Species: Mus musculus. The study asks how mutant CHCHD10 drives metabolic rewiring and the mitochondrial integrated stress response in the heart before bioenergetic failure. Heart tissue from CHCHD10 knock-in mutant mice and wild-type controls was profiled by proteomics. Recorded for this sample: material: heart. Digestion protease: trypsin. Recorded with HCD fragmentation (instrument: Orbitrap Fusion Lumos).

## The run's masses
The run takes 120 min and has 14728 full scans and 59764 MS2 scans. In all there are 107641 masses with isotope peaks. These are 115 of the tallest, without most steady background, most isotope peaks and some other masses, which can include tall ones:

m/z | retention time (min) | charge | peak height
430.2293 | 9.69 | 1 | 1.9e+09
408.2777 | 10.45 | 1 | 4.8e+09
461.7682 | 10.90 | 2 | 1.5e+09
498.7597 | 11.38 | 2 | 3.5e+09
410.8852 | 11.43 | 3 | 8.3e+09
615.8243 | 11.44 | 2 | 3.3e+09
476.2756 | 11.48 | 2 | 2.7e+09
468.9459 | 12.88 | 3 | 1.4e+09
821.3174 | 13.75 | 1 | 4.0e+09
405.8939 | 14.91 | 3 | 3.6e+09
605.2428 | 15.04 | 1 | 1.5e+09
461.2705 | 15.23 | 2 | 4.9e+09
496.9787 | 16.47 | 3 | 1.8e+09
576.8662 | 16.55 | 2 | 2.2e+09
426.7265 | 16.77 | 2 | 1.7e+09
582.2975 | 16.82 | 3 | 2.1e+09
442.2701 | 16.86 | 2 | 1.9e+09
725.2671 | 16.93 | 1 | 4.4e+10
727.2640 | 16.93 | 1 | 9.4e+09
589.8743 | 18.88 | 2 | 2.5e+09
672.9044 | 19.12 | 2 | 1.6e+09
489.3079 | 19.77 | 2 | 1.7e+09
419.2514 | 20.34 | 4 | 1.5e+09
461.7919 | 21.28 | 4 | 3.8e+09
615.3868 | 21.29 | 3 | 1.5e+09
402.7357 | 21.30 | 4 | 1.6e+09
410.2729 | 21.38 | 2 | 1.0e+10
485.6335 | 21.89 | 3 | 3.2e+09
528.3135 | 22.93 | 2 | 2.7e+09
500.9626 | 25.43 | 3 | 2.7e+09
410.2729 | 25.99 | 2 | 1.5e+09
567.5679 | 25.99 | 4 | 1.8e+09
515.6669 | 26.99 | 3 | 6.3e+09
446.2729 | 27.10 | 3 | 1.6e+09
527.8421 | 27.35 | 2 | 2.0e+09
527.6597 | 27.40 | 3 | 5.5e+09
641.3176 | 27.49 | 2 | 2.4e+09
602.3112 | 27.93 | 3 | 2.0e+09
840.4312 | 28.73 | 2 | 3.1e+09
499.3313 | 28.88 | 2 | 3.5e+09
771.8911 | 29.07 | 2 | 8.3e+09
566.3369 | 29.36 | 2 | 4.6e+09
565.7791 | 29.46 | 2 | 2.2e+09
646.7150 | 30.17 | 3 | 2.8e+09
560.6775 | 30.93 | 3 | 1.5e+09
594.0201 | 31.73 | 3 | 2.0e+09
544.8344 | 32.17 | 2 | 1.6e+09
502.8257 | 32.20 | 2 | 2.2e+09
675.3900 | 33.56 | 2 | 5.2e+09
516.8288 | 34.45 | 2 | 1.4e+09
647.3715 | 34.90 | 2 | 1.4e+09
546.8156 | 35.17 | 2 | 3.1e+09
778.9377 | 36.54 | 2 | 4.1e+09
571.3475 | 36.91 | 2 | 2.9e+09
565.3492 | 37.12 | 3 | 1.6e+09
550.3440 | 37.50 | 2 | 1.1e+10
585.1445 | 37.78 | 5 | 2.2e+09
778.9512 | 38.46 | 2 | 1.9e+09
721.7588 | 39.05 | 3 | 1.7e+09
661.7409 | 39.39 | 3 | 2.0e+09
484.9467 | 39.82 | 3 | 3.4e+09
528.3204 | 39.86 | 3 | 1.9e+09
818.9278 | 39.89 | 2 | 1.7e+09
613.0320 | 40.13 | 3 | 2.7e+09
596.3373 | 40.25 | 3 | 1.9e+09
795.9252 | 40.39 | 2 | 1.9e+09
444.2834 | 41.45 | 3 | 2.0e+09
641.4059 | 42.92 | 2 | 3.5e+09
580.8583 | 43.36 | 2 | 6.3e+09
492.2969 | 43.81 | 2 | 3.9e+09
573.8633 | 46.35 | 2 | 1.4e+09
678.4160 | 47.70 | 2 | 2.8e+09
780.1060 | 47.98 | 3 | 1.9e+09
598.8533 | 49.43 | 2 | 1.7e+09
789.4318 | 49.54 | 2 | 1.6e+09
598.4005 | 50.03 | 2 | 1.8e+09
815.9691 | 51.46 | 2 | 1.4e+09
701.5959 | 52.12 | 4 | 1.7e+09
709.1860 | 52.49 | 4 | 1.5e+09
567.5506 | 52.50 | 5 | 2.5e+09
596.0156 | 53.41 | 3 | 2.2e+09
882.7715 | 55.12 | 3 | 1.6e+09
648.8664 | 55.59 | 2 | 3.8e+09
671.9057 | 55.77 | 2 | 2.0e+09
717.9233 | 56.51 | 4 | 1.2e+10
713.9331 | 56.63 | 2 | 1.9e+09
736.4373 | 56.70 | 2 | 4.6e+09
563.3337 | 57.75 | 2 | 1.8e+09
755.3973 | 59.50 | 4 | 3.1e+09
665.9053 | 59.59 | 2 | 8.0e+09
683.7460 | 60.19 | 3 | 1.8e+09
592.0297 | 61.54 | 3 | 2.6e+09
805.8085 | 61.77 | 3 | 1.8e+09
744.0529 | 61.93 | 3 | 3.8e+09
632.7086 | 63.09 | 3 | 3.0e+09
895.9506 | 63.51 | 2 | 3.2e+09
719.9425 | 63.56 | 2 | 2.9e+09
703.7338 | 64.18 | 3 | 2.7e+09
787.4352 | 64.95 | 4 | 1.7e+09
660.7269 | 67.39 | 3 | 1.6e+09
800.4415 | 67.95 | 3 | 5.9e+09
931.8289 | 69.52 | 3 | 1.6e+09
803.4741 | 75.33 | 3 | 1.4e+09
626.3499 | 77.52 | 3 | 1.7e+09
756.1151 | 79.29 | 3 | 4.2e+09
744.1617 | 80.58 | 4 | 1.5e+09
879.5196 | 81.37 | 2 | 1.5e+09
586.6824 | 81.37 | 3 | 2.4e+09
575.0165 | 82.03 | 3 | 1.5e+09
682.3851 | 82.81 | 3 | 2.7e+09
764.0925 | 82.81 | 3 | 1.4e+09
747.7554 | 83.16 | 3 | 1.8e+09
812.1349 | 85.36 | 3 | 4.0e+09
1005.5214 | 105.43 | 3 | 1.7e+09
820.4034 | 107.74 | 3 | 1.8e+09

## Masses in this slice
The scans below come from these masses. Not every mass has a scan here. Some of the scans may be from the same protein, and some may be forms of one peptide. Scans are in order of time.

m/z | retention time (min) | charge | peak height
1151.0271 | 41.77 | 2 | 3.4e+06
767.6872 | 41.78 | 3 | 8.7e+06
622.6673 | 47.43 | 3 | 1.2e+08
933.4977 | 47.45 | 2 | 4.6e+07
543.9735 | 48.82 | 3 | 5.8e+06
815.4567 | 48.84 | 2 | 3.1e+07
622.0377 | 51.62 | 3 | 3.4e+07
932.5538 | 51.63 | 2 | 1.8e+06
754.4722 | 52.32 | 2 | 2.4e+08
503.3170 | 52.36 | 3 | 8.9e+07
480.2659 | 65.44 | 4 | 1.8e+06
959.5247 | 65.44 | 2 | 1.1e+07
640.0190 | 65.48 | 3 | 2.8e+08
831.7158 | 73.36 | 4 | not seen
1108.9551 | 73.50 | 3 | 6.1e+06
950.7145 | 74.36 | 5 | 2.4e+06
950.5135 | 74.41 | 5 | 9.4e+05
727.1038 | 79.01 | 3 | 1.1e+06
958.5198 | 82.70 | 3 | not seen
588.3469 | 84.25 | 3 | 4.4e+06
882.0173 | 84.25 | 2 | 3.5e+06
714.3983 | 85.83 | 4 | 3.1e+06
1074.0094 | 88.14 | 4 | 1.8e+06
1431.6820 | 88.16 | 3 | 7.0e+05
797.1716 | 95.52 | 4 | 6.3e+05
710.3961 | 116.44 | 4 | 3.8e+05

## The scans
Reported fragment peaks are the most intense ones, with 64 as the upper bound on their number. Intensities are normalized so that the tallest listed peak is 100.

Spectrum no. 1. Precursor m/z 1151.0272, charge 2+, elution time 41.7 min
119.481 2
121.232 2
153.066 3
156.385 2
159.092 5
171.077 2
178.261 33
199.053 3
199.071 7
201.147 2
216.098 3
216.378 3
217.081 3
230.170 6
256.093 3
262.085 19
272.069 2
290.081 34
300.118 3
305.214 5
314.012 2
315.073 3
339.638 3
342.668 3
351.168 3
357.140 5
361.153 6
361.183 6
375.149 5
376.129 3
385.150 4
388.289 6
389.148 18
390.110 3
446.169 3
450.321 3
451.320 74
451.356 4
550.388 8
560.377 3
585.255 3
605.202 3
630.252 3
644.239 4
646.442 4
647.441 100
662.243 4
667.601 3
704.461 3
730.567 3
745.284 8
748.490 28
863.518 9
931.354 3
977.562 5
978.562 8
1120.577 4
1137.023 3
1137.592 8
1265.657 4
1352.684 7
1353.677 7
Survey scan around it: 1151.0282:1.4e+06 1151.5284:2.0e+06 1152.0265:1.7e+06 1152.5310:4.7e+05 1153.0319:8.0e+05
Peptide candidates: {"C(cam)EVGTDTWSQC(cam)NDTPVK(tmtpro)": 0.99}
From: Myomesin-1 (Myom1, Q62234)
Identified fragments: 159.092 Imm-W, 199.071 internal TD-H2O, 216.098 internal SQ, 217.081 internal TD, 262.085 a2, 272.069 b2-H2O, 290.081 b2, 305.214 intact tag, 361.153 a3, 375.149 internal GTDT, 376.129 internal SQC(cam), 389.148 b3, 390.110 internal C(cam)ND, 446.169 b4, 451.320 y1, 550.388 y2, 644.239 b6-H2O, 647.441 y3, 662.243 b6, 745.284 b7-H2O, 748.490 y4, 863.518 y5, 931.354 b8-H2O, 977.562 y6, 1120.577 y7-NH3, 1137.592 y7, 1265.657 y8, 1352.684 y9, 1353.677 y9 isotope

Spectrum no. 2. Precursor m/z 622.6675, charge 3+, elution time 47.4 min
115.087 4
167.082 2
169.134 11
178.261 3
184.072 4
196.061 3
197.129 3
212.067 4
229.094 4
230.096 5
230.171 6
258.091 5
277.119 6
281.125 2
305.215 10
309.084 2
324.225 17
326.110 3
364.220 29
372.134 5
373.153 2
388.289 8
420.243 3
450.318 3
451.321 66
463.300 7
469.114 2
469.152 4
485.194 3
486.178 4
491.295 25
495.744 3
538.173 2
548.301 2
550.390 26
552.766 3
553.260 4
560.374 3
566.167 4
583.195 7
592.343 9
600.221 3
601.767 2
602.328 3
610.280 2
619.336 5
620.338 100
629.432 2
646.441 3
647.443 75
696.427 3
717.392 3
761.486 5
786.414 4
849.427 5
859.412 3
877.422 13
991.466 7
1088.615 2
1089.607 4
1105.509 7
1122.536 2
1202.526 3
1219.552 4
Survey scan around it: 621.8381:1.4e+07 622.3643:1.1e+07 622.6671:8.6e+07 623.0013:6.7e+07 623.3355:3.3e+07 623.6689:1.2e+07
Peptide candidates: {"(tmtpro)-WEPC(cam)NNNPVK(tmtpro)": 0.99}
From: Myomesin-1 (Myom1, Q62234)
Identified fragments: 169.134 internal PV-CO, 197.129 internal PV, 229.094 internal NN, 230.096 internal PC(cam)-CO, 258.091 internal PC(cam), 305.215 intact tag, 324.225 y3 2+, 372.134 internal PC(cam)N, 451.321 y1, 463.300 a1, 486.178 internal PC(cam)NN, 491.295 b1, 550.390 y2, 592.343 a2, 600.221 internal PC(cam)NNN, 602.328 b2-H2O, 620.338 b2, 629.432 y3-H2O, 647.443 y3, 717.392 b3, 761.486 y4, 849.427 a4, 859.412 b4-H2O, 877.422 b4, 991.466 b5, 1105.509 b6, 1202.526 b7-NH3, 1219.552 b7

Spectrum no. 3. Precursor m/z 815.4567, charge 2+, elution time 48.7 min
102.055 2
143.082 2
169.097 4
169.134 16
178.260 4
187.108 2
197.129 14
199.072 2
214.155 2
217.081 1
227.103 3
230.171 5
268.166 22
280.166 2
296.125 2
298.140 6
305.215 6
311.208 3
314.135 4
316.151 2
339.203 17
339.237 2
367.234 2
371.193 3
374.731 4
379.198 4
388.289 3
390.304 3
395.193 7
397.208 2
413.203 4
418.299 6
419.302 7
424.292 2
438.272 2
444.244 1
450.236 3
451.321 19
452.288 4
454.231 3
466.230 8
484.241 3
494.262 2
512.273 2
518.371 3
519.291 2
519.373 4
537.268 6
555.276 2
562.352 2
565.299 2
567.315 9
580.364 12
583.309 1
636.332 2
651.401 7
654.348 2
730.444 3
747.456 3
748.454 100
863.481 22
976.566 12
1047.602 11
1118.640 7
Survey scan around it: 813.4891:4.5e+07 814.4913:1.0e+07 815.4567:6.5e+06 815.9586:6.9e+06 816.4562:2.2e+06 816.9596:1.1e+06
Peptide candidates: {"VSEPVAALDPAEK(tmtpro)": 0.99}
From: Myomesin-1 (Myom1, Q62234)
Identified fragments: 102.055 Imm-E, 143.082 internal AA, 169.097 b2-H2O, 169.134 internal PV-CO, 187.108 b2, 197.129 internal PV, 199.072 internal SE-H2O, 217.081 internal SE, 227.103 internal EP, 268.166 internal PVA, 296.125 internal SEP-H2O, 298.140 b3-H2O, 305.215 intact tag, 314.135 internal SEP, 316.151 b3, 339.203 internal PVAA, 371.193 internal AALD, 395.193 b4-H2O, 397.208 internal EPVA, 413.203 b4, 451.321 y1, 452.288 internal PVAAL, 494.262 b5-H2O, 512.273 b5, 562.352 y2-H2O, 565.299 b6-H2O, 567.315 internal PVAALD, 580.364 y2, 583.309 b6, 636.332 b7-H2O, 651.401 y3, 654.348 b7, 730.444 y4-H2O, 748.454 y4, 863.481 y5, 976.566 y6, 1047.602 y7, 1118.640 y8

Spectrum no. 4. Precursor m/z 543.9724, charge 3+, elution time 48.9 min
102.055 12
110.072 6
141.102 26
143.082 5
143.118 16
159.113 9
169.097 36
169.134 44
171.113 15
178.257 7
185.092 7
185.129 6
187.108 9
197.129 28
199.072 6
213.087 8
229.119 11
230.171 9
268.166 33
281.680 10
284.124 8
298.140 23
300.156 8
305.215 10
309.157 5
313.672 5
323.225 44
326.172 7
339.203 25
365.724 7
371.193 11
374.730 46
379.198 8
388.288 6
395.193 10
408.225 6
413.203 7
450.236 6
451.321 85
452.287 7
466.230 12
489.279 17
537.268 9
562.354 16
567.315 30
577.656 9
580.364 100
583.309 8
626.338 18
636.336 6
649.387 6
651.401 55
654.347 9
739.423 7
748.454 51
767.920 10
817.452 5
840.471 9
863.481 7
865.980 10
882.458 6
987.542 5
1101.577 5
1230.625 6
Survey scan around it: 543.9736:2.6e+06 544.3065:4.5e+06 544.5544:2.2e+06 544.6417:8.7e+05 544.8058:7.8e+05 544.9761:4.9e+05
Same neutral mass as scan 3, at another charge and at about the same time. Recurring here: that scan's b4, b6, b7, y1, y2, y3, y4 and y5.
Peptide candidates: {"VSEPVAALDPAEK(tmtpro)": 0.99}
From: Myomesin-1 (Myom1, Q62234)
Identified fragments: 102.055 Imm-E, 143.082 internal AA, 143.118 internal VA-CO, 159.113 a2, 169.097 b2-H2O, 169.134 internal PV-CO, 171.113 internal VA, 185.092 internal DP-CO, 185.129 internal AL, 187.108 b2, 197.129 internal PV, 213.087 internal DP, 229.119 internal LD, 268.166 internal PVA, 281.680 y2-H2O 2+, 284.124 internal DPA, 298.140 b3-H2O, 300.156 internal ALD, 305.215 intact tag, 326.172 internal EPV, 339.203 internal PVAA, 365.724 y4-H2O 2+, 371.193 internal AALD, 374.730 y4 2+, 395.193 b4-H2O, 413.203 b4, 451.321 y1, 452.287 internal PVAAL, 562.354 y2-H2O, 567.315 internal PVAALD, 580.364 y2, 583.309 b6, 636.336 b7-H2O, 651.401 y3, 654.347 b7, 748.454 y4, 863.481 y5, 882.458 b9

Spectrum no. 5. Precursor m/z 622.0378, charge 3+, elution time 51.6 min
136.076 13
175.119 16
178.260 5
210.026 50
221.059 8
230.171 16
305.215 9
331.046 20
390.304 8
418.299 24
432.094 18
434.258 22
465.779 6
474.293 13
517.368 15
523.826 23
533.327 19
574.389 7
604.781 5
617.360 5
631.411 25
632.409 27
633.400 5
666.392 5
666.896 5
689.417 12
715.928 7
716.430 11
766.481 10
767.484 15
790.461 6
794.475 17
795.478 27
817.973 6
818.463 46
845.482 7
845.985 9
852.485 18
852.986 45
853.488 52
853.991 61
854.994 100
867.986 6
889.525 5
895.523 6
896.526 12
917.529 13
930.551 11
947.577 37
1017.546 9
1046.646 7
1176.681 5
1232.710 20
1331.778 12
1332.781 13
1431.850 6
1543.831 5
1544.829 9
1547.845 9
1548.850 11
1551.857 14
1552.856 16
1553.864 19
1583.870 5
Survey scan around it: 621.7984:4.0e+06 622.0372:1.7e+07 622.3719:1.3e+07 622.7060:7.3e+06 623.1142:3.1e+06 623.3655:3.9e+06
Peptide candidates: {"(tmtpro)-EVVGEVPGK(tmtpro)WR": 0.99}
From: Myomesin-1 (Myom1, Q62234)
Identified fragments: 175.119 y1, 305.215 intact tag, 434.258 b1, 465.779 y5-NH3 2+, 474.293 y5 2+, 523.826 y6 2+, 533.327 b2, 666.392 y9 2+, 666.896 y9 2+ isotope, 689.417 b4, 715.928 y10 2+, 716.430 y10 2+ isotope, 790.461 a5, 818.463 b5, 917.529 b6, 930.551 y5-NH3, 947.577 y5, 1046.646 y6, 1232.710 y8, 1331.778 y9, 1332.781 y9 isotope

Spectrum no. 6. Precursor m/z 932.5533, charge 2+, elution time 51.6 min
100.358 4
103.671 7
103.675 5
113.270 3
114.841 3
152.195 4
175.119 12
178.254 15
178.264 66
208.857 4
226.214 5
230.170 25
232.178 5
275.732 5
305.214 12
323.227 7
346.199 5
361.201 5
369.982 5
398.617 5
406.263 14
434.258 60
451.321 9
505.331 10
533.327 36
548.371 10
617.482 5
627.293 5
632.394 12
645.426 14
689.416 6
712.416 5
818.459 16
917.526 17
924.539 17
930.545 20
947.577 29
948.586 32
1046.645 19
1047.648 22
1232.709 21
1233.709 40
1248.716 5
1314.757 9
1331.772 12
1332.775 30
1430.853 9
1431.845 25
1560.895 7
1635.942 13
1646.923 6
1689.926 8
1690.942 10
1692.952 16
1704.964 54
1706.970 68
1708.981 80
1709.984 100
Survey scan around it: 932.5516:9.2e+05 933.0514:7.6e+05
The same neutral mass as scan 5, in a different charge state and at about the same time. Shared peaks include scan 5's b4, b5, b6, y1, y5, y6, y8 and y9.
Peptide candidates: {"(tmtpro)-EVVGEVPGK(tmtpro)WR": 0.99}
From: Myomesin-1 (Myom1, Q62234)
Identified fragments: 175.119 y1, 305.214 intact tag, 361.201 y2, 406.263 a1, 434.258 b1, 505.331 a2, 533.327 b2, 632.394 b3, 689.416 b4, 818.459 b5, 917.526 b6, 930.545 y5-NH3, 947.577 y5, 948.586 y5 isotope, 1046.645 y6, 1047.648 y6 isotope, 1232.709 y8, 1314.757 y9-NH3, 1331.772 y9, 1430.853 y10

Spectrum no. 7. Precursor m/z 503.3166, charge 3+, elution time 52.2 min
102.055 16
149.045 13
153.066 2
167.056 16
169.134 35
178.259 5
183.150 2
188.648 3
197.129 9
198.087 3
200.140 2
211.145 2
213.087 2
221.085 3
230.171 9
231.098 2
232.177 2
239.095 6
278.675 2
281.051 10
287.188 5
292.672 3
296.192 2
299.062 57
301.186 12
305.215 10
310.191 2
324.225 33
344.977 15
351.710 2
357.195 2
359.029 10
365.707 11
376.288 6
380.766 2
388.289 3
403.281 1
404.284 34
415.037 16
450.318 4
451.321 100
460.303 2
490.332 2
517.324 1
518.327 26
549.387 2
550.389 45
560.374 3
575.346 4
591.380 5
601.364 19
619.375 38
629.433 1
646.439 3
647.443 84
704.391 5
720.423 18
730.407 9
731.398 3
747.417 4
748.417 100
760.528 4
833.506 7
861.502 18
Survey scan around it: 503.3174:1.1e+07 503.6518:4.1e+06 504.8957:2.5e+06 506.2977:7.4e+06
Peptide candidates: {"(tmtpro)-VNTELPVK(tmtpro)": 0.99}
From: Myomesin-1 (Myom1, Q62234)
Identified fragments: 102.055 Imm-E, 169.134 internal PV-CO, 183.150 internal LP-CO, 197.129 internal PV, 211.145 internal LP, 213.087 internal TE-H2O, 231.098 internal TE, 305.215 intact tag, 324.225 y3 2+, 376.288 a1, 380.766 y4 2+, 404.284 b1, 451.321 y1, 490.332 a2, 518.327 b2, 550.389 y2, 591.380 a3, 601.364 b3-H2O, 619.375 b3, 629.433 y3-H2O, 647.443 y3, 720.423 a4, 730.407 b4-H2O, 731.398 b4-NH3, 748.417 b4, 760.528 y4, 833.506 a5, 861.502 b5

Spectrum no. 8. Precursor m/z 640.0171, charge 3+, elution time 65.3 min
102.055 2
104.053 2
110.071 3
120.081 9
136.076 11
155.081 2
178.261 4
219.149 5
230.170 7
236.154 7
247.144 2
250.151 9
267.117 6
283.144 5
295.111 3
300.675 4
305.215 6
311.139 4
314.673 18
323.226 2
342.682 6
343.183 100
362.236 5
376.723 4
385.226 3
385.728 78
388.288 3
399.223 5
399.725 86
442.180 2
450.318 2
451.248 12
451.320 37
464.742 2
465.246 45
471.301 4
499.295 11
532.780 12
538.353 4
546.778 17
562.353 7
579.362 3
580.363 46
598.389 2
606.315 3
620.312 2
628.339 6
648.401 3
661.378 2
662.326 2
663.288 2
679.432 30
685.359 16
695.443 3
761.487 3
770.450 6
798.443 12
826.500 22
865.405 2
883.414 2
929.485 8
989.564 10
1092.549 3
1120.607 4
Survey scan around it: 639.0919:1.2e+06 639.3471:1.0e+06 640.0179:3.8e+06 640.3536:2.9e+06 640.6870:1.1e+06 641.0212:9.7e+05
Peptide candidates: {"(tmtpro)-GHEGIMYFVEK(tmtpro)": 0.99}
From: Myomesin-1 (Myom1, Q62234)
Identified fragments: 102.055 Imm-E, 104.053 Imm-M, 110.071 Imm-H, 120.081 Imm-F, 136.076 Imm-Y, 219.149 internal FV-CO, 247.144 internal FV, 250.151 b2 2+, 267.117 internal MY-CO, 283.144 internal YF-CO, 295.111 internal MY, 305.215 intact tag, 311.139 internal YF, 314.673 b3 2+, 343.183 b4 2+, 362.236 b1, 399.725 b5 2+, 442.180 internal MYF, 451.320 y1, 465.246 b6 2+, 471.301 a2, 499.295 b2, 546.778 b7 2+, 562.353 y2-H2O, 580.363 y2, 620.312 b8 2+, 628.339 b3, 679.432 y3, 685.359 b4, 770.450 a5, 798.443 b5, 826.500 y4, 929.485 b6, 989.564 y5, 1092.549 b7, 1120.607 y6

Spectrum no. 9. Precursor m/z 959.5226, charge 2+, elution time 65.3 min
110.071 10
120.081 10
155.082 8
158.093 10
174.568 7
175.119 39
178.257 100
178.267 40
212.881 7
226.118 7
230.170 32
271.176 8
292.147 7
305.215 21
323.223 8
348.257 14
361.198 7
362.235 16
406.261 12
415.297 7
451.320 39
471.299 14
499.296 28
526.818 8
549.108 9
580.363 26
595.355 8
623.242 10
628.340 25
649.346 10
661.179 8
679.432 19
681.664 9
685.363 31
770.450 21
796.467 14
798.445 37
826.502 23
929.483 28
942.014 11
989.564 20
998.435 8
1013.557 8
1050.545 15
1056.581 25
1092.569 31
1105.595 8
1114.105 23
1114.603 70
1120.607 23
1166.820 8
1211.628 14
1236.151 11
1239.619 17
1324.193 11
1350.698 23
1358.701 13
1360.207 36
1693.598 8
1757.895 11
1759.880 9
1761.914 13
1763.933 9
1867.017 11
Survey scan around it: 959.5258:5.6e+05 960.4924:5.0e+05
Same neutral mass as scan 8, at another charge and at about the same time. Shared peaks include that scan's b5, b6, y1, y2, y3, y4, y5 and y6.
Peptide candidates: {"(tmtpro)-GHEGIMYFVEK(tmtpro)": 0.99}
From: Myomesin-1 (Myom1, Q62234)
Identified fragments: 110.071 Imm-H, 120.081 Imm-F, 305.215 intact tag, 362.235 b1, 451.320 y1, 471.299 a2, 499.296 b2, 580.363 y2, 628.340 b3, 679.432 y3, 685.363 b4, 770.450 a5, 798.445 b5, 826.502 y4, 929.483 b6, 989.564 y5, 1120.607 y6, 1211.628 a8, 1239.619 b8

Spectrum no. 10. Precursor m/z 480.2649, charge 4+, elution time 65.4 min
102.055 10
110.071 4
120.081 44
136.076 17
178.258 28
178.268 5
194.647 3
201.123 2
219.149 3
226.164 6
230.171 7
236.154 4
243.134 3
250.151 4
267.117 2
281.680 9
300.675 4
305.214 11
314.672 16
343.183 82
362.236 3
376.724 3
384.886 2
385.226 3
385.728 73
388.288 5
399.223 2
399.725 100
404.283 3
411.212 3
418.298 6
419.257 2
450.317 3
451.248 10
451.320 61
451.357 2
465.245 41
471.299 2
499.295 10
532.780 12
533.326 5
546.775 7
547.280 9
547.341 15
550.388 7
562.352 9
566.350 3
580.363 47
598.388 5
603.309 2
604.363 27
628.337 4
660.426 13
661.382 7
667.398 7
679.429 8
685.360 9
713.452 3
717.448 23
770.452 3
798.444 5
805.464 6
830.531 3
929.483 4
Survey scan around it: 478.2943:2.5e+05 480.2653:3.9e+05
Same neutral mass as scan 9, at another charge and at about the same time. Shared peaks include scan 9's b2, b3, b4, b5, b6, y1, y2 and y3.
Peptide candidates: {"(tmtpro)-GHEGIMYFVEK(tmtpro)": 0.99}
From: Myomesin-1 (Myom1, Q62234)
Identified fragments: 102.055 Imm-E, 110.071 Imm-H, 120.081 Imm-F, 136.076 Imm-Y, 226.164 y1 2+, 250.151 b2 2+, 281.680 y2-H2O 2+, 305.214 intact tag, 314.672 b3 2+, 343.183 b4 2+, 362.236 b1, 399.725 b5 2+, 451.320 y1, 465.245 b6 2+, 471.299 a2, 499.295 b2, 546.775 b7 2+, 547.280 b7 2+ isotope, 562.352 y2-H2O, 580.363 y2, 628.337 b3, 679.429 y3, 685.360 b4, 770.452 a5, 798.444 b5, 929.483 b6

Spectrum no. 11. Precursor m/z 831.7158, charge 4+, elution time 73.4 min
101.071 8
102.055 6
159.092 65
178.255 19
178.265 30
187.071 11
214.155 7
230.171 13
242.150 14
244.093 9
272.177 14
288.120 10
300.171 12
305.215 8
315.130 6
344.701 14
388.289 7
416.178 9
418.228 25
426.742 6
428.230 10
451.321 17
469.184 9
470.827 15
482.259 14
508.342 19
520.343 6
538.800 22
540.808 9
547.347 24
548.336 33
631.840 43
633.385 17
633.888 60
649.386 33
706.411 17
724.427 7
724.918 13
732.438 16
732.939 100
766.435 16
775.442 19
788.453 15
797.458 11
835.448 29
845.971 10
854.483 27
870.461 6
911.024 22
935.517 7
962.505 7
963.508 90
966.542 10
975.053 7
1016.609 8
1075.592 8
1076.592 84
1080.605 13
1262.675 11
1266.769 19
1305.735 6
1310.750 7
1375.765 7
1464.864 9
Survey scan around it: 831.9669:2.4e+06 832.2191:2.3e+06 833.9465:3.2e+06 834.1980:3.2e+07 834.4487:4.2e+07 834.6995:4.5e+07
Peptide candidates: {"(tmtpro)-SGVTGEQIWLQINEPTPNDK(tmtpro)GK(tmtpro)": 0.99}
From: Myomesin-1 (Myom1, Q62234)
Identified fragments: 101.071 Imm-Q, 102.055 Imm-E, 159.092 Imm-W, 187.071 internal GE, 214.155 internal QI-CO, 242.150 internal QI, 244.093 internal NE, 272.177 internal IW-CO, 288.120 internal TGE, 300.171 internal IW, 305.215 intact tag, 315.130 internal GEQ, 416.178 internal TGEQ, 428.230 internal QIW, 451.321 y1, 470.827 y3 2+, 508.342 y2, 520.343 a3, 548.336 b3, 633.888 y6 2+, 649.386 b4, 706.411 b5, 724.427 y8-NH3 2+, 732.939 y8 2+, 788.453 y9-H2O 2+, 797.458 y9 2+, 835.448 b6, 845.971 y10-NH3 2+, 854.483 y10 2+, 911.024 y11 2+, 935.517 a7, 963.508 b7, 966.542 y12-NH3 2+, 975.053 y12 2+, 1076.592 b8, 1262.675 b9, 1266.769 y6, 1375.765 b10, 1464.864 y8

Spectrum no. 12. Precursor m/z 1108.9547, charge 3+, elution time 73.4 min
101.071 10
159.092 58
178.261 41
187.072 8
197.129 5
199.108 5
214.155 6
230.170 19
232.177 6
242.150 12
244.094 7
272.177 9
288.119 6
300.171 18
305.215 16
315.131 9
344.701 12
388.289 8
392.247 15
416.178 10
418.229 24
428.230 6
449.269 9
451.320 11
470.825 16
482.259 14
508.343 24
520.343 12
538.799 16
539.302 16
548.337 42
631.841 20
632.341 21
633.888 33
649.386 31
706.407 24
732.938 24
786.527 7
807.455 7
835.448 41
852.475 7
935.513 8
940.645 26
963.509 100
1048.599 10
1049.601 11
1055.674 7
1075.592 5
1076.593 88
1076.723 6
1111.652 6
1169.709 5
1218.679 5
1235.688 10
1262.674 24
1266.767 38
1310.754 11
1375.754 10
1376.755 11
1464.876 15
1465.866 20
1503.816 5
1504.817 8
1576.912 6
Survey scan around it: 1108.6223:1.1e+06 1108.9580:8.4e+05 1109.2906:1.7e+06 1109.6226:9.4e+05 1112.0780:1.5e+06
Peptide candidates: {"(tmtpro)-SGVTGEQIWLQINEPTPNDK(tmtpro)GK(tmtpro) selected as M+1": 0.95}
From: Myomesin-1 (Myom1, Q62234)
Identified fragments: 101.071 Imm-Q, 159.092 Imm-W, 187.072 internal GE, 199.108 internal PT, 214.155 internal QI-CO, 242.150 internal QI, 244.094 internal NE, 272.177 internal IW-CO, 288.119 internal TGE, 300.171 internal IW, 305.215 intact tag, 315.131 internal GEQ, 392.247 b1, 416.178 internal TGEQ, 428.230 internal QIW, 449.269 b2, 451.320 y1, 470.825 y3 2+, 508.343 y2, 520.343 a3, 548.337 b3, 633.888 y6 2+, 649.386 b4, 706.407 b5, 732.938 y8 2+, 807.455 a6, 835.448 b6, 935.513 a7, 940.645 y3, 963.509 b7, 1048.599 a8, 1049.601 a8 isotope, 1055.674 y4, 1076.593 b8, 1169.709 y5, 1262.674 b9, 1266.767 y6, 1375.754 b10, 1376.755 b10 isotope, 1464.876 y8, 1503.816 b11, 1504.817 b11 isotope

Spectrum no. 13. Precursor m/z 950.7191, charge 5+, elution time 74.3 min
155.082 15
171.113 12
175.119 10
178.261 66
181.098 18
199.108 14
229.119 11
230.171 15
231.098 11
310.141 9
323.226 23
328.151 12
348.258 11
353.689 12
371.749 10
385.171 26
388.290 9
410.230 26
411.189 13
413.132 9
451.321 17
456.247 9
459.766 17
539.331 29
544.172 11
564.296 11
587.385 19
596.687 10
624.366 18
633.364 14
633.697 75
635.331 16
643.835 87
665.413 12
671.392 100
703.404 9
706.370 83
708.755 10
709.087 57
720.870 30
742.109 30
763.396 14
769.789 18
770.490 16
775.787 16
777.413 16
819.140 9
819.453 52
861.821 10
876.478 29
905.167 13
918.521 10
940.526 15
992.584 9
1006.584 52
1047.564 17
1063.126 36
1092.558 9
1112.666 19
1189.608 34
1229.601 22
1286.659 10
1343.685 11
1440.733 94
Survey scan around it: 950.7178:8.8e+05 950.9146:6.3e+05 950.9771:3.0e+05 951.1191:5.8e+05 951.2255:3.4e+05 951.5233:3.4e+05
Peptide candidates: {"(tmtpro)-LK(tmtpro)SHPSAPWTGQIIVTEEEPTEGVIPGPPTDLSVTEATR selected as M+1": 0.90}
From: Myomesin-1 (Myom1, Q62234)
Identified fragments: 155.082 internal PG, 171.113 internal PT-CO, 175.119 y1, 181.098 internal PT-H2O, 199.108 internal PT, 229.119 internal DL, 231.098 internal TE, 310.141 internal EPT-H2O, 328.151 internal EPT, 385.171 internal PTEG, 411.189 internal PPTD, 633.697 b12 3+, 643.835 y12 2+, 665.413 b7 2+, 671.392 b13 3+, 709.087 b14 3+, 720.870 y14 2+, 742.109 b15 3+, 763.396 y7, 775.787 b16 3+, 777.413 y15 2+, 861.821 b18 3+, 876.478 y8, 1006.584 b13 2+, 1063.126 b14 2+, 1092.558 y10, 1112.666 b15 2+, 1189.608 y11, 1286.659 y12, 1343.685 y13, 1440.733 y14

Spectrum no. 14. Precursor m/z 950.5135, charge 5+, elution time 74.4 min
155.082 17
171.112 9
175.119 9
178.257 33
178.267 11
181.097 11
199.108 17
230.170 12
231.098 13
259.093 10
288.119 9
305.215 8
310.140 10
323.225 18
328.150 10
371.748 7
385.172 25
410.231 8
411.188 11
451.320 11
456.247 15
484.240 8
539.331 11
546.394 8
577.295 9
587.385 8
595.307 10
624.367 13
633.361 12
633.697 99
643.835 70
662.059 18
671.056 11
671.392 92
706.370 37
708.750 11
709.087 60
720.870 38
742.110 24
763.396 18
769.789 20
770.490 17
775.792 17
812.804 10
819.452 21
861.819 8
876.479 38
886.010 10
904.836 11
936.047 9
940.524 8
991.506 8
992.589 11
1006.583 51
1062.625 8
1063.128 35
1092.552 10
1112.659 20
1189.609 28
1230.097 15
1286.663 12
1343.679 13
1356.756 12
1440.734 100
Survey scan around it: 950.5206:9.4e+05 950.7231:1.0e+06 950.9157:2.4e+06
Peptide candidates: {"(tmtpro)-LK(tmtpro)SHPSAPWTGQIIVTEEEPTEGVIPGPPTDLSVTEATR": 0.90}
From: Myomesin-1 (Myom1, Q62234)
Identified fragments: 155.082 internal PG, 171.112 internal PT-CO, 175.119 y1, 181.097 internal PT-H2O, 199.108 internal PT, 231.098 internal TE, 259.093 internal EE, 288.119 internal TEG, 305.215 intact tag, 310.140 internal EPT-H2O, 328.150 internal EPT, 385.172 internal PTEG, 411.188 internal PPTD, 484.240 internal PTEGV, 577.295 y5, 595.307 y11 2+, 633.697 b12 3+, 643.835 y12 2+, 671.392 b13 3+, 709.087 b14 3+, 720.870 y14 2+, 742.110 b15 3+, 763.396 y7, 775.792 b16 3+, 861.819 b18 3+, 876.479 y8, 886.010 b11 2+, 904.836 b19 3+, 991.506 y9, 1006.583 b13 2+, 1063.128 b14 2+, 1092.552 y10, 1112.659 b15 2+, 1189.609 y11, 1286.663 y12, 1343.679 y13, 1356.756 b19 2+, 1440.734 y14

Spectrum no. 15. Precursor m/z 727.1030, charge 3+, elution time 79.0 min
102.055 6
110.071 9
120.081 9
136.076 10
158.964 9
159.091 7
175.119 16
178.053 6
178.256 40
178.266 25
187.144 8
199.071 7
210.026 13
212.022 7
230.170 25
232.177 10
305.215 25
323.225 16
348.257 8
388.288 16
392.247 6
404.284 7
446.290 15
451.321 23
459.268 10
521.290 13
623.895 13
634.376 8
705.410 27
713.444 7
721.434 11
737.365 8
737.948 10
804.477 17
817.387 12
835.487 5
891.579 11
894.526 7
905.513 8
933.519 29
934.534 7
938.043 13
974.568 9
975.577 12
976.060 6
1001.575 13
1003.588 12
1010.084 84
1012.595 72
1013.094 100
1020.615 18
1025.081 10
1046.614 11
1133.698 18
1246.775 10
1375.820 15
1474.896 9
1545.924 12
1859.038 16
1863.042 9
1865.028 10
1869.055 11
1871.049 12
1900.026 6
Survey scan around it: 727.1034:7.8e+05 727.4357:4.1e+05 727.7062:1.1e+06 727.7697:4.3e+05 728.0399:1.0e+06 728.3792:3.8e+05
Peptide candidates: {"(tmtpro)-SELAVEILEK(tmtpro)GQVR": 0.99}
From: Myomesin-1 (Myom1, Q62234)
Identified fragments: 102.055 Imm-E, 175.119 y1, 305.215 intact tag, 392.247 b1, 446.290 y5 2+, 459.268 y4, 521.290 b2, 623.895 y8 2+, 634.376 b3, 705.410 b4, 721.434 precursor-NH3 3+, 737.948 y10 2+, 804.477 b5, 891.579 y5, 894.526 y13 2+, 933.519 b6, 1003.588 y6-NH3, 1020.615 y6, 1046.614 b7, 1133.698 y7, 1246.775 y8, 1375.820 y9, 1474.896 y10, 1545.924 y11

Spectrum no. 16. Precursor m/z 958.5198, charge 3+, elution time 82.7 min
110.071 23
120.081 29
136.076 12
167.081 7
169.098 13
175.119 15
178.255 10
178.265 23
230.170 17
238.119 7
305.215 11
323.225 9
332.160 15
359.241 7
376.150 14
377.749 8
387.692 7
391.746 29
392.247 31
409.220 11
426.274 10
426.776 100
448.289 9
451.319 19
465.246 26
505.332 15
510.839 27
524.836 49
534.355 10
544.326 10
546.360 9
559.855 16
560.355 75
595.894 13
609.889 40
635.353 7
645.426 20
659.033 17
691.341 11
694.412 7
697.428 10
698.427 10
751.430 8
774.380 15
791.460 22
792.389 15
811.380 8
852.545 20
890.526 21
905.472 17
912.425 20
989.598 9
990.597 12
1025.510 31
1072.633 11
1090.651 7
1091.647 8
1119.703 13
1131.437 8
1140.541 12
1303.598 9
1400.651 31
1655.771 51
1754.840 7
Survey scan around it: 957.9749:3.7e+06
Peptide candidates: {"(tmtpro)-K(tmtpro)DPVAVPSAPYDITC(cam)LESFR": 0.99}
From: Myomesin-1 (Myom1, Q62234)
Identified fragments: 120.081 Imm-F, 136.076 Imm-Y, 169.098 internal AP, 175.119 y1, 305.215 intact tag, 332.160 internal APY, 376.150 internal PYD, 409.220 y3, 426.776 b2 2+, 524.836 b4 2+, 560.355 b5 2+, 609.889 b6 2+, 811.380 y6, 852.545 b2, 912.425 y7, 1025.510 y8, 1119.703 b5, 1140.541 y9, 1303.598 y10, 1400.651 y11, 1655.771 y14, 1754.840 y15

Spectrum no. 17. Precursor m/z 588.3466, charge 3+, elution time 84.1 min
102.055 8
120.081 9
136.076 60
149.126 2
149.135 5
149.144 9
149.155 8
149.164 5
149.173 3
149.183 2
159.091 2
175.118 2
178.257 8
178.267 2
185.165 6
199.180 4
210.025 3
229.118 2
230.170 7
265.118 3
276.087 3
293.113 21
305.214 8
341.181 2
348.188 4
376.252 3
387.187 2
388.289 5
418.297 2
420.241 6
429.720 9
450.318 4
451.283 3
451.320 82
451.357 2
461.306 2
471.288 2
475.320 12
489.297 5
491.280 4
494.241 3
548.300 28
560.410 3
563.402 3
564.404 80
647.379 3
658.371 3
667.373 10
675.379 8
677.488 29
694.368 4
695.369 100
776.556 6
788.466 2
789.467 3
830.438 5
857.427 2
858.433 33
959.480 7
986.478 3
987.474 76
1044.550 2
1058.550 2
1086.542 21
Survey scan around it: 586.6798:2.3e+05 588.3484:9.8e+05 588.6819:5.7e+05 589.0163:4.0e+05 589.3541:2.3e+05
Peptide candidates: {"(tmtpro)-DAGFYEVILK(tmtpro)": 0.99}
From: Myomesin-1 (Myom1, Q62234)
Identified fragments: 102.055 Imm-E, 120.081 Imm-F, 136.076 Imm-Y, 229.118 internal EV, 265.118 internal YE-CO, 293.113 internal YE, 305.214 intact tag, 420.241 b1, 451.320 y1, 491.280 b2, 548.300 b3, 564.404 y2, 667.373 a4, 677.488 y3, 695.369 b4, 776.556 y4, 830.438 a5, 858.433 b5, 959.480 a6, 987.474 b6, 1058.550 a7, 1086.542 b7

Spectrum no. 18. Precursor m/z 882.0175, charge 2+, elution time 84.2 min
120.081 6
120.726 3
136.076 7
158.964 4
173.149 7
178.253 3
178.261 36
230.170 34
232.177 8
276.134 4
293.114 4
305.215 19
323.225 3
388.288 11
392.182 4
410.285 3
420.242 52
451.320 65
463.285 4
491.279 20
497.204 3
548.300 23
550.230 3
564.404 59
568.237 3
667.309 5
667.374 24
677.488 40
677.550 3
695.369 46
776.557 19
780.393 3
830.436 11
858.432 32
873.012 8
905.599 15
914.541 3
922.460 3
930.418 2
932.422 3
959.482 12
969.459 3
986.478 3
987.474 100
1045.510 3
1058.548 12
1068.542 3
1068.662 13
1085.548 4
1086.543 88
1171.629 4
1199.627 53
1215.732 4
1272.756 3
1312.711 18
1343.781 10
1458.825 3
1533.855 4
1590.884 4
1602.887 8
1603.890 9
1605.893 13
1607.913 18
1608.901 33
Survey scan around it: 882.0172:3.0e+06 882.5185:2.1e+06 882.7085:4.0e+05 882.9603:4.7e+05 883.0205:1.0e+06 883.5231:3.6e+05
Same neutral mass as scan 17, in a different charge state and at about the same time. Recurring here: scan 17's b4, b5, b6, b7, y1, y2, y3 and y4.
Peptide candidates: {"(tmtpro)-DAGFYEVILK(tmtpro)": 0.99}
From: Myomesin-1 (Myom1, Q62234)
Identified fragments: 120.081 Imm-F, 136.076 Imm-Y, 276.134 internal AGF, 293.114 internal YE, 305.215 intact tag, 392.182 internal YEV, 420.242 b1, 451.320 y1, 463.285 a2, 491.279 b2, 497.204 internal GFYE, 548.300 b3, 564.404 y2, 667.374 a4, 677.488 y3, 695.369 b4, 776.557 y4, 830.436 a5, 858.432 b5, 873.012 precursor-H2O 2+, 905.599 y5, 959.482 a6, 969.459 b6-H2O, 987.474 b6, 1058.548 a7, 1068.542 b7-H2O, 1068.662 y6, 1086.543 b7, 1171.629 a8, 1199.627 b8, 1215.732 y7, 1272.756 y8, 1312.711 b9, 1343.781 y9

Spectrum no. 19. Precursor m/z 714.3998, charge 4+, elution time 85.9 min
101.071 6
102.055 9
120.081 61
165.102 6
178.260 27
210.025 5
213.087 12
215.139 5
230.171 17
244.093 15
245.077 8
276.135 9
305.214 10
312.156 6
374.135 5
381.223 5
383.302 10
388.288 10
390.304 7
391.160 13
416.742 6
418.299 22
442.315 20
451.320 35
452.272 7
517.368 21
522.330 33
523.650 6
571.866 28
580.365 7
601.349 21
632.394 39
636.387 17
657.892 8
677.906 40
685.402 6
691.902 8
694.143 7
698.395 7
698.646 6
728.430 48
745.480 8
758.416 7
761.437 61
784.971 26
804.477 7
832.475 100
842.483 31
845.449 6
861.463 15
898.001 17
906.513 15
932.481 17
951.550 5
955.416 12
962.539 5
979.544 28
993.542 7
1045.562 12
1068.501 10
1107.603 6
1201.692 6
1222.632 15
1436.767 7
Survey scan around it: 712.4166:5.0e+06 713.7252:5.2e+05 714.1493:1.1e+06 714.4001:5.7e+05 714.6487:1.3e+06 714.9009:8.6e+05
Peptide candidates: {"(tmtpro)-LVDEAFQDLM(ox)TEVC(cam)K(tmtpro)K(tmtpro)": 0.90}
From: Myomesin-1 (Myom1, Q62234)
Identified fragments: 101.071 Imm-Q, 102.055 Imm-E, 120.081 Imm-F, 244.093 internal QD, 245.077 internal DE, 276.135 internal FQ, 305.214 intact tag, 390.304 a1, 391.160 internal FQD, 418.299 b1, 442.315 y2 2+, 451.320 y1, 517.368 b2, 522.330 y3 2+, 571.866 y4 2+, 632.394 b3, 636.387 y5 2+, 677.906 y6-H2O 2+, 698.395 precursor-CH4SO 4+, 698.646 precursor-CH4SO 4+ isotope, 761.437 b4, 804.477 a5, 832.475 b5, 951.550 a6, 979.544 b6, 1107.603 b7, 1222.632 b8

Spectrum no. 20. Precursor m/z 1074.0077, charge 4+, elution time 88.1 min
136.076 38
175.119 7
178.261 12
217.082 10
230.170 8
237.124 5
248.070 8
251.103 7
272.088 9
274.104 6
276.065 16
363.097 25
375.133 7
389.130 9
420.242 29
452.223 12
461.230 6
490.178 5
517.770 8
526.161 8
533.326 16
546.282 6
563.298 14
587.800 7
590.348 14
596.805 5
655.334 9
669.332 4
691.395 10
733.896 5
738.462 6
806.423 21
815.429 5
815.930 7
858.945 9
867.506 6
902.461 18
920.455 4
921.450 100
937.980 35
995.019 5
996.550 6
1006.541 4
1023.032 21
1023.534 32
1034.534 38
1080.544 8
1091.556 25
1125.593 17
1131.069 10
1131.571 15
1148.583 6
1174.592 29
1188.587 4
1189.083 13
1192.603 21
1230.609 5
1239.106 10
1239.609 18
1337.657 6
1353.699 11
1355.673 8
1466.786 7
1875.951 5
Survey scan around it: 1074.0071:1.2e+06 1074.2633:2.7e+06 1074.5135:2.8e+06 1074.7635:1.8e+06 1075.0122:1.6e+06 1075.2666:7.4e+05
Peptide candidates: {"(tmtpro)-DLGTDDLGTYSC(cam)DVTDTDGIASSYLIDEEEMK(tmtpro)R": 0.99}
From: Myomesin-1 (Myom1, Q62234)
Identified fragments: 136.076 Imm-Y, 175.119 y1, 217.082 internal TD, 248.070 internal SC(cam), 251.103 internal YS, 274.104 internal GTD, 276.065 internal C(cam)D, 363.097 internal SC(cam)D, 375.133 internal C(cam)DV, 389.130 internal GTDD, 420.242 b1, 526.161 internal YSC(cam)D, 533.326 b2, 563.298 y6 2+, 590.348 b3, 691.395 b4, 733.896 y9 2+, 738.462 y3, 806.423 b5, 815.429 y10 2+, 815.930 y10 2+ isotope, 858.945 y11 2+, 867.506 y4, 902.461 y12 2+, 921.450 b6, 937.980 y13 2+, 996.550 y5, 1006.541 a7, 1023.032 y15 2+, 1023.534 y15 2+ isotope, 1034.534 b7, 1080.544 y16 2+, 1091.556 b8, 1125.593 y6, 1131.069 y17 2+, 1131.571 y17 2+ isotope, 1174.592 b9-H2O, 1188.587 y18 2+, 1192.603 b9, 1239.106 y19 2+, 1239.609 y19 2+ isotope, 1337.657 b10-H2O, 1353.699 y8, 1355.673 b10, 1466.786 y9

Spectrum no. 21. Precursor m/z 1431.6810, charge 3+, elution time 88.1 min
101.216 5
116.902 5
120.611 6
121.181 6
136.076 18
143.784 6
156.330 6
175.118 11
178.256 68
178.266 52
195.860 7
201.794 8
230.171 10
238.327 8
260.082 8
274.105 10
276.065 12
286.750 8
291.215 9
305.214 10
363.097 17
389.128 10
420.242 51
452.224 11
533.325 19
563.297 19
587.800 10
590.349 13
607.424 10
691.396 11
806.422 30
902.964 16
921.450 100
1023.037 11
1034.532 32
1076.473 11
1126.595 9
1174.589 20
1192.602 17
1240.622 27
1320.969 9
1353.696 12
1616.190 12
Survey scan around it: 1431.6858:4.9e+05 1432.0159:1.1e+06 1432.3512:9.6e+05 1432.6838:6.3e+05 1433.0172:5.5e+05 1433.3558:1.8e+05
Same neutral mass as scan 20, at another charge and at about the same time. Shared peaks include that scan's b5, b6, b7, b9, y1, y6 2+, y8 and y15 2+.
Peptide candidates: {"(tmtpro)-DLGTDDLGTYSC(cam)DVTDTDGIASSYLIDEEEMK(tmtpro)R": 0.90}
From: Myomesin-1 (Myom1, Q62234)
Identified fragments: 136.076 Imm-Y, 175.118 y1, 274.105 internal GTD, 276.065 internal C(cam)D, 305.214 intact tag, 363.097 internal SC(cam)D, 389.128 internal GTDD, 420.242 b1, 533.325 b2, 563.297 y6 2+, 590.349 b3, 607.424 y2, 691.396 b4, 806.422 b5, 921.450 b6, 1023.037 y15 2+, 1034.532 b7, 1174.589 b9-H2O, 1192.602 b9, 1240.622 y7, 1353.696 y8

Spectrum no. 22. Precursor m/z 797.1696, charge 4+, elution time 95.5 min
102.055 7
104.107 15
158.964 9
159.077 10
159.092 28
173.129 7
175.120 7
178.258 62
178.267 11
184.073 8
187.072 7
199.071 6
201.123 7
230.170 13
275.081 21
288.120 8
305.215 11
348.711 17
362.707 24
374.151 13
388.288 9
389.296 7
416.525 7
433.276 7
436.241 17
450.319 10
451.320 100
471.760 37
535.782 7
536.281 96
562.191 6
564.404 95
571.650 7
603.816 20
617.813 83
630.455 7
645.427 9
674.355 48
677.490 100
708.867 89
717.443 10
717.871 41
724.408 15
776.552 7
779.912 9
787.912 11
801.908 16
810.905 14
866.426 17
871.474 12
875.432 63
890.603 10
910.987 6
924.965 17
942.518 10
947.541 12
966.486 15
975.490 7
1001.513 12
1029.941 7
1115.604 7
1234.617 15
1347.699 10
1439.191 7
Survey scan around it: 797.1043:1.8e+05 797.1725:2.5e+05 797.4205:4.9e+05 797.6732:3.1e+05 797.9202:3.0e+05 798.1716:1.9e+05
Peptide candidates: {"(tmtpro)-QGPHFAEYLSWEVTGEC(cam)NVLLK(tmtpro)": 0.99}
From: Myomesin-1 (Myom1, Q62234)
Identified fragments: 102.055 Imm-E, 159.077 internal TG, 159.092 Imm-W, 173.129 internal LS-CO, 187.072 internal GE, 201.123 internal LS, 275.081 internal C(cam)N, 288.120 internal TGE, 305.215 intact tag, 362.707 b4 2+, 374.151 internal C(cam)NV, 433.276 b1, 436.241 b5 2+, 451.320 y1, 471.760 b6 2+, 536.281 b7 2+, 564.404 y2, 617.813 b8 2+, 674.355 b9 2+, 677.490 y3, 708.867 b10-H2O 2+, 717.871 b10 2+, 724.408 b4, 776.552 y4, 801.908 b11-H2O 2+, 810.905 b11 2+, 866.426 b12-H2O 2+, 871.474 b5, 875.432 b12 2+, 890.603 y5, 910.987 y13-H2O 2+, 924.965 b13 2+, 942.518 b6, 966.486 b14-H2O 2+, 975.490 b14 2+, 1234.617 b8, 1347.699 b9

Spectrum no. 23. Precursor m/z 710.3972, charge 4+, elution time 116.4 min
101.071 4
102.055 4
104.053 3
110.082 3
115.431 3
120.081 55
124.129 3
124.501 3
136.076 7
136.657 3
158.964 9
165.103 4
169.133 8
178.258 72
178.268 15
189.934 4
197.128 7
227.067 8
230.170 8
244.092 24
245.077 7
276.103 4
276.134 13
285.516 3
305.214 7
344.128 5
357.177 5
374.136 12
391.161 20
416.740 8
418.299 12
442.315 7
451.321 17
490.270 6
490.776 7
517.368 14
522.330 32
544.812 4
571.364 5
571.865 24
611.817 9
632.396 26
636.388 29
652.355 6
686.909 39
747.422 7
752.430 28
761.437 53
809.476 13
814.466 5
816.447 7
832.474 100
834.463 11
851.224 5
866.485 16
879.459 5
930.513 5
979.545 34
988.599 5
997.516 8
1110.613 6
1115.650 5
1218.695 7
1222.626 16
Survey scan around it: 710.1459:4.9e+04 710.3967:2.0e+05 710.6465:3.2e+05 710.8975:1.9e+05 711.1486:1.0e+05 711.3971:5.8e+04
Compared with scan 19, this peptide measures about 16.01 Da lighter. Recurring here: that scan's b5, b6, b8, y1, y2 2+, y3 2+, y4 2+ and y5 2+.
Peptide candidates: {"(tmtpro)-LVDEAFQDLMTEVC(cam)K(tmtpro)K(tmtpro)": 0.99}
From: Myomesin-1 (Myom1, Q62234)
Identified fragments: 101.071 Imm-Q, 102.055 Imm-E, 104.053 Imm-M, 120.081 Imm-F, 227.067 internal DE-H2O, 244.092 internal QD, 245.077 internal DE, 276.134 internal FQ, 305.214 intact tag, 357.177 internal QDL, 391.161 internal FQD, 418.299 b1, 442.315 y2 2+, 451.321 y1, 517.368 b2, 522.330 y3 2+, 571.865 y4 2+, 632.396 b3, 636.388 y5 2+, 686.909 y6 2+, 752.430 y7 2+, 761.437 b4, 814.466 b5-H2O, 832.474 b5, 866.485 y9 2+, 930.513 y10 2+, 979.545 b6, 1222.626 b8

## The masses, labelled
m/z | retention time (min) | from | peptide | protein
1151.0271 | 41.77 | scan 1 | C(cam)EVGTDTWSQC(cam)NDTPVK(tmtpro) | Myom1
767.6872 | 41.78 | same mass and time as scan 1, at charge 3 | C(cam)EVGTDTWSQC(cam)NDTPVK(tmtpro) | Myom1
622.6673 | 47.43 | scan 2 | (tmtpro)-WEPC(cam)NNNPVK(tmtpro) | Myom1
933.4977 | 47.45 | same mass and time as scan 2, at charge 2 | (tmtpro)-WEPC(cam)NNNPVK(tmtpro) | Myom1
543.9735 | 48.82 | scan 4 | VSEPVAALDPAEK(tmtpro) | Myom1
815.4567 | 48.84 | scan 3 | VSEPVAALDPAEK(tmtpro) | Myom1
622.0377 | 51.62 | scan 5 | (tmtpro)-EVVGEVPGK(tmtpro)WR | Myom1
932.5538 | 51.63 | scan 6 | (tmtpro)-EVVGEVPGK(tmtpro)WR | Myom1
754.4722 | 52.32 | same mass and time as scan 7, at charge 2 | (tmtpro)-VNTELPVK(tmtpro) | Myom1
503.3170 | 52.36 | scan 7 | (tmtpro)-VNTELPVK(tmtpro) | Myom1
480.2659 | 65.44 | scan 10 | (tmtpro)-GHEGIMYFVEK(tmtpro) | Myom1
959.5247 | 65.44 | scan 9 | (tmtpro)-GHEGIMYFVEK(tmtpro) | Myom1
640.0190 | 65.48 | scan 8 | (tmtpro)-GHEGIMYFVEK(tmtpro) | Myom1
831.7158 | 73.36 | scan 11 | (tmtpro)-SGVTGEQIWLQINEPTPNDK(tmtpro)GK(tmtpro) | Myom1
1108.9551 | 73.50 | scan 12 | (tmtpro)-SGVTGEQIWLQINEPTPNDK(tmtpro)GK(tmtpro) selected as M+1 | Myom1
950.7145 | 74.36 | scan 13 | (tmtpro)-LK(tmtpro)SHPSAPWTGQIIVTEEEPTEGVIPGPPTDLSVTEATR selected as M+1 | Myom1
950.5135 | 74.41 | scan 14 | (tmtpro)-LK(tmtpro)SHPSAPWTGQIIVTEEEPTEGVIPGPPTDLSVTEATR | Myom1
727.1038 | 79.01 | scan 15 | (tmtpro)-SELAVEILEK(tmtpro)GQVR | Myom1
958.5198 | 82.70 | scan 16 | (tmtpro)-K(tmtpro)DPVAVPSAPYDITC(cam)LESFR | Myom1
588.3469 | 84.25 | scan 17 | (tmtpro)-DAGFYEVILK(tmtpro) | Myom1
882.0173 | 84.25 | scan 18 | (tmtpro)-DAGFYEVILK(tmtpro) | Myom1
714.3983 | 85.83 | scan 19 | (tmtpro)-LVDEAFQDLM(ox)TEVC(cam)K(tmtpro)K(tmtpro) | Myom1
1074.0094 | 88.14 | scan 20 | (tmtpro)-DLGTDDLGTYSC(cam)DVTDTDGIASSYLIDEEEMK(tmtpro)R | Myom1
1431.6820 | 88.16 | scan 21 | (tmtpro)-DLGTDDLGTYSC(cam)DVTDTDGIASSYLIDEEEMK(tmtpro)R | Myom1
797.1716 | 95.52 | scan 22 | (tmtpro)-QGPHFAEYLSWEVTGEC(cam)NVLLK(tmtpro) | Myom1
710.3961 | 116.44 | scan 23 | (tmtpro)-LVDEAFQDLMTEVC(cam)K(tmtpro)K(tmtpro) | Myom1

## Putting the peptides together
- Scans 1, 2, 3, 4, 5, 6, 7, 8, 9, 10, 11, 12, 13, 14, 15, 16, 17, 18, 19, 20, 21, 22 and 23: 14 peptides of Myomesin-1 (Myom1, Q62234). These scans cover residues 529-545, 578-590, 593-631, 645-655, 666-673, 763-772, 910-929, 956-966, 1181-1213, 1230-1243, 1338-1359, 1404-1413, 1425-1440 and 1489-1510 of its 1667 residues.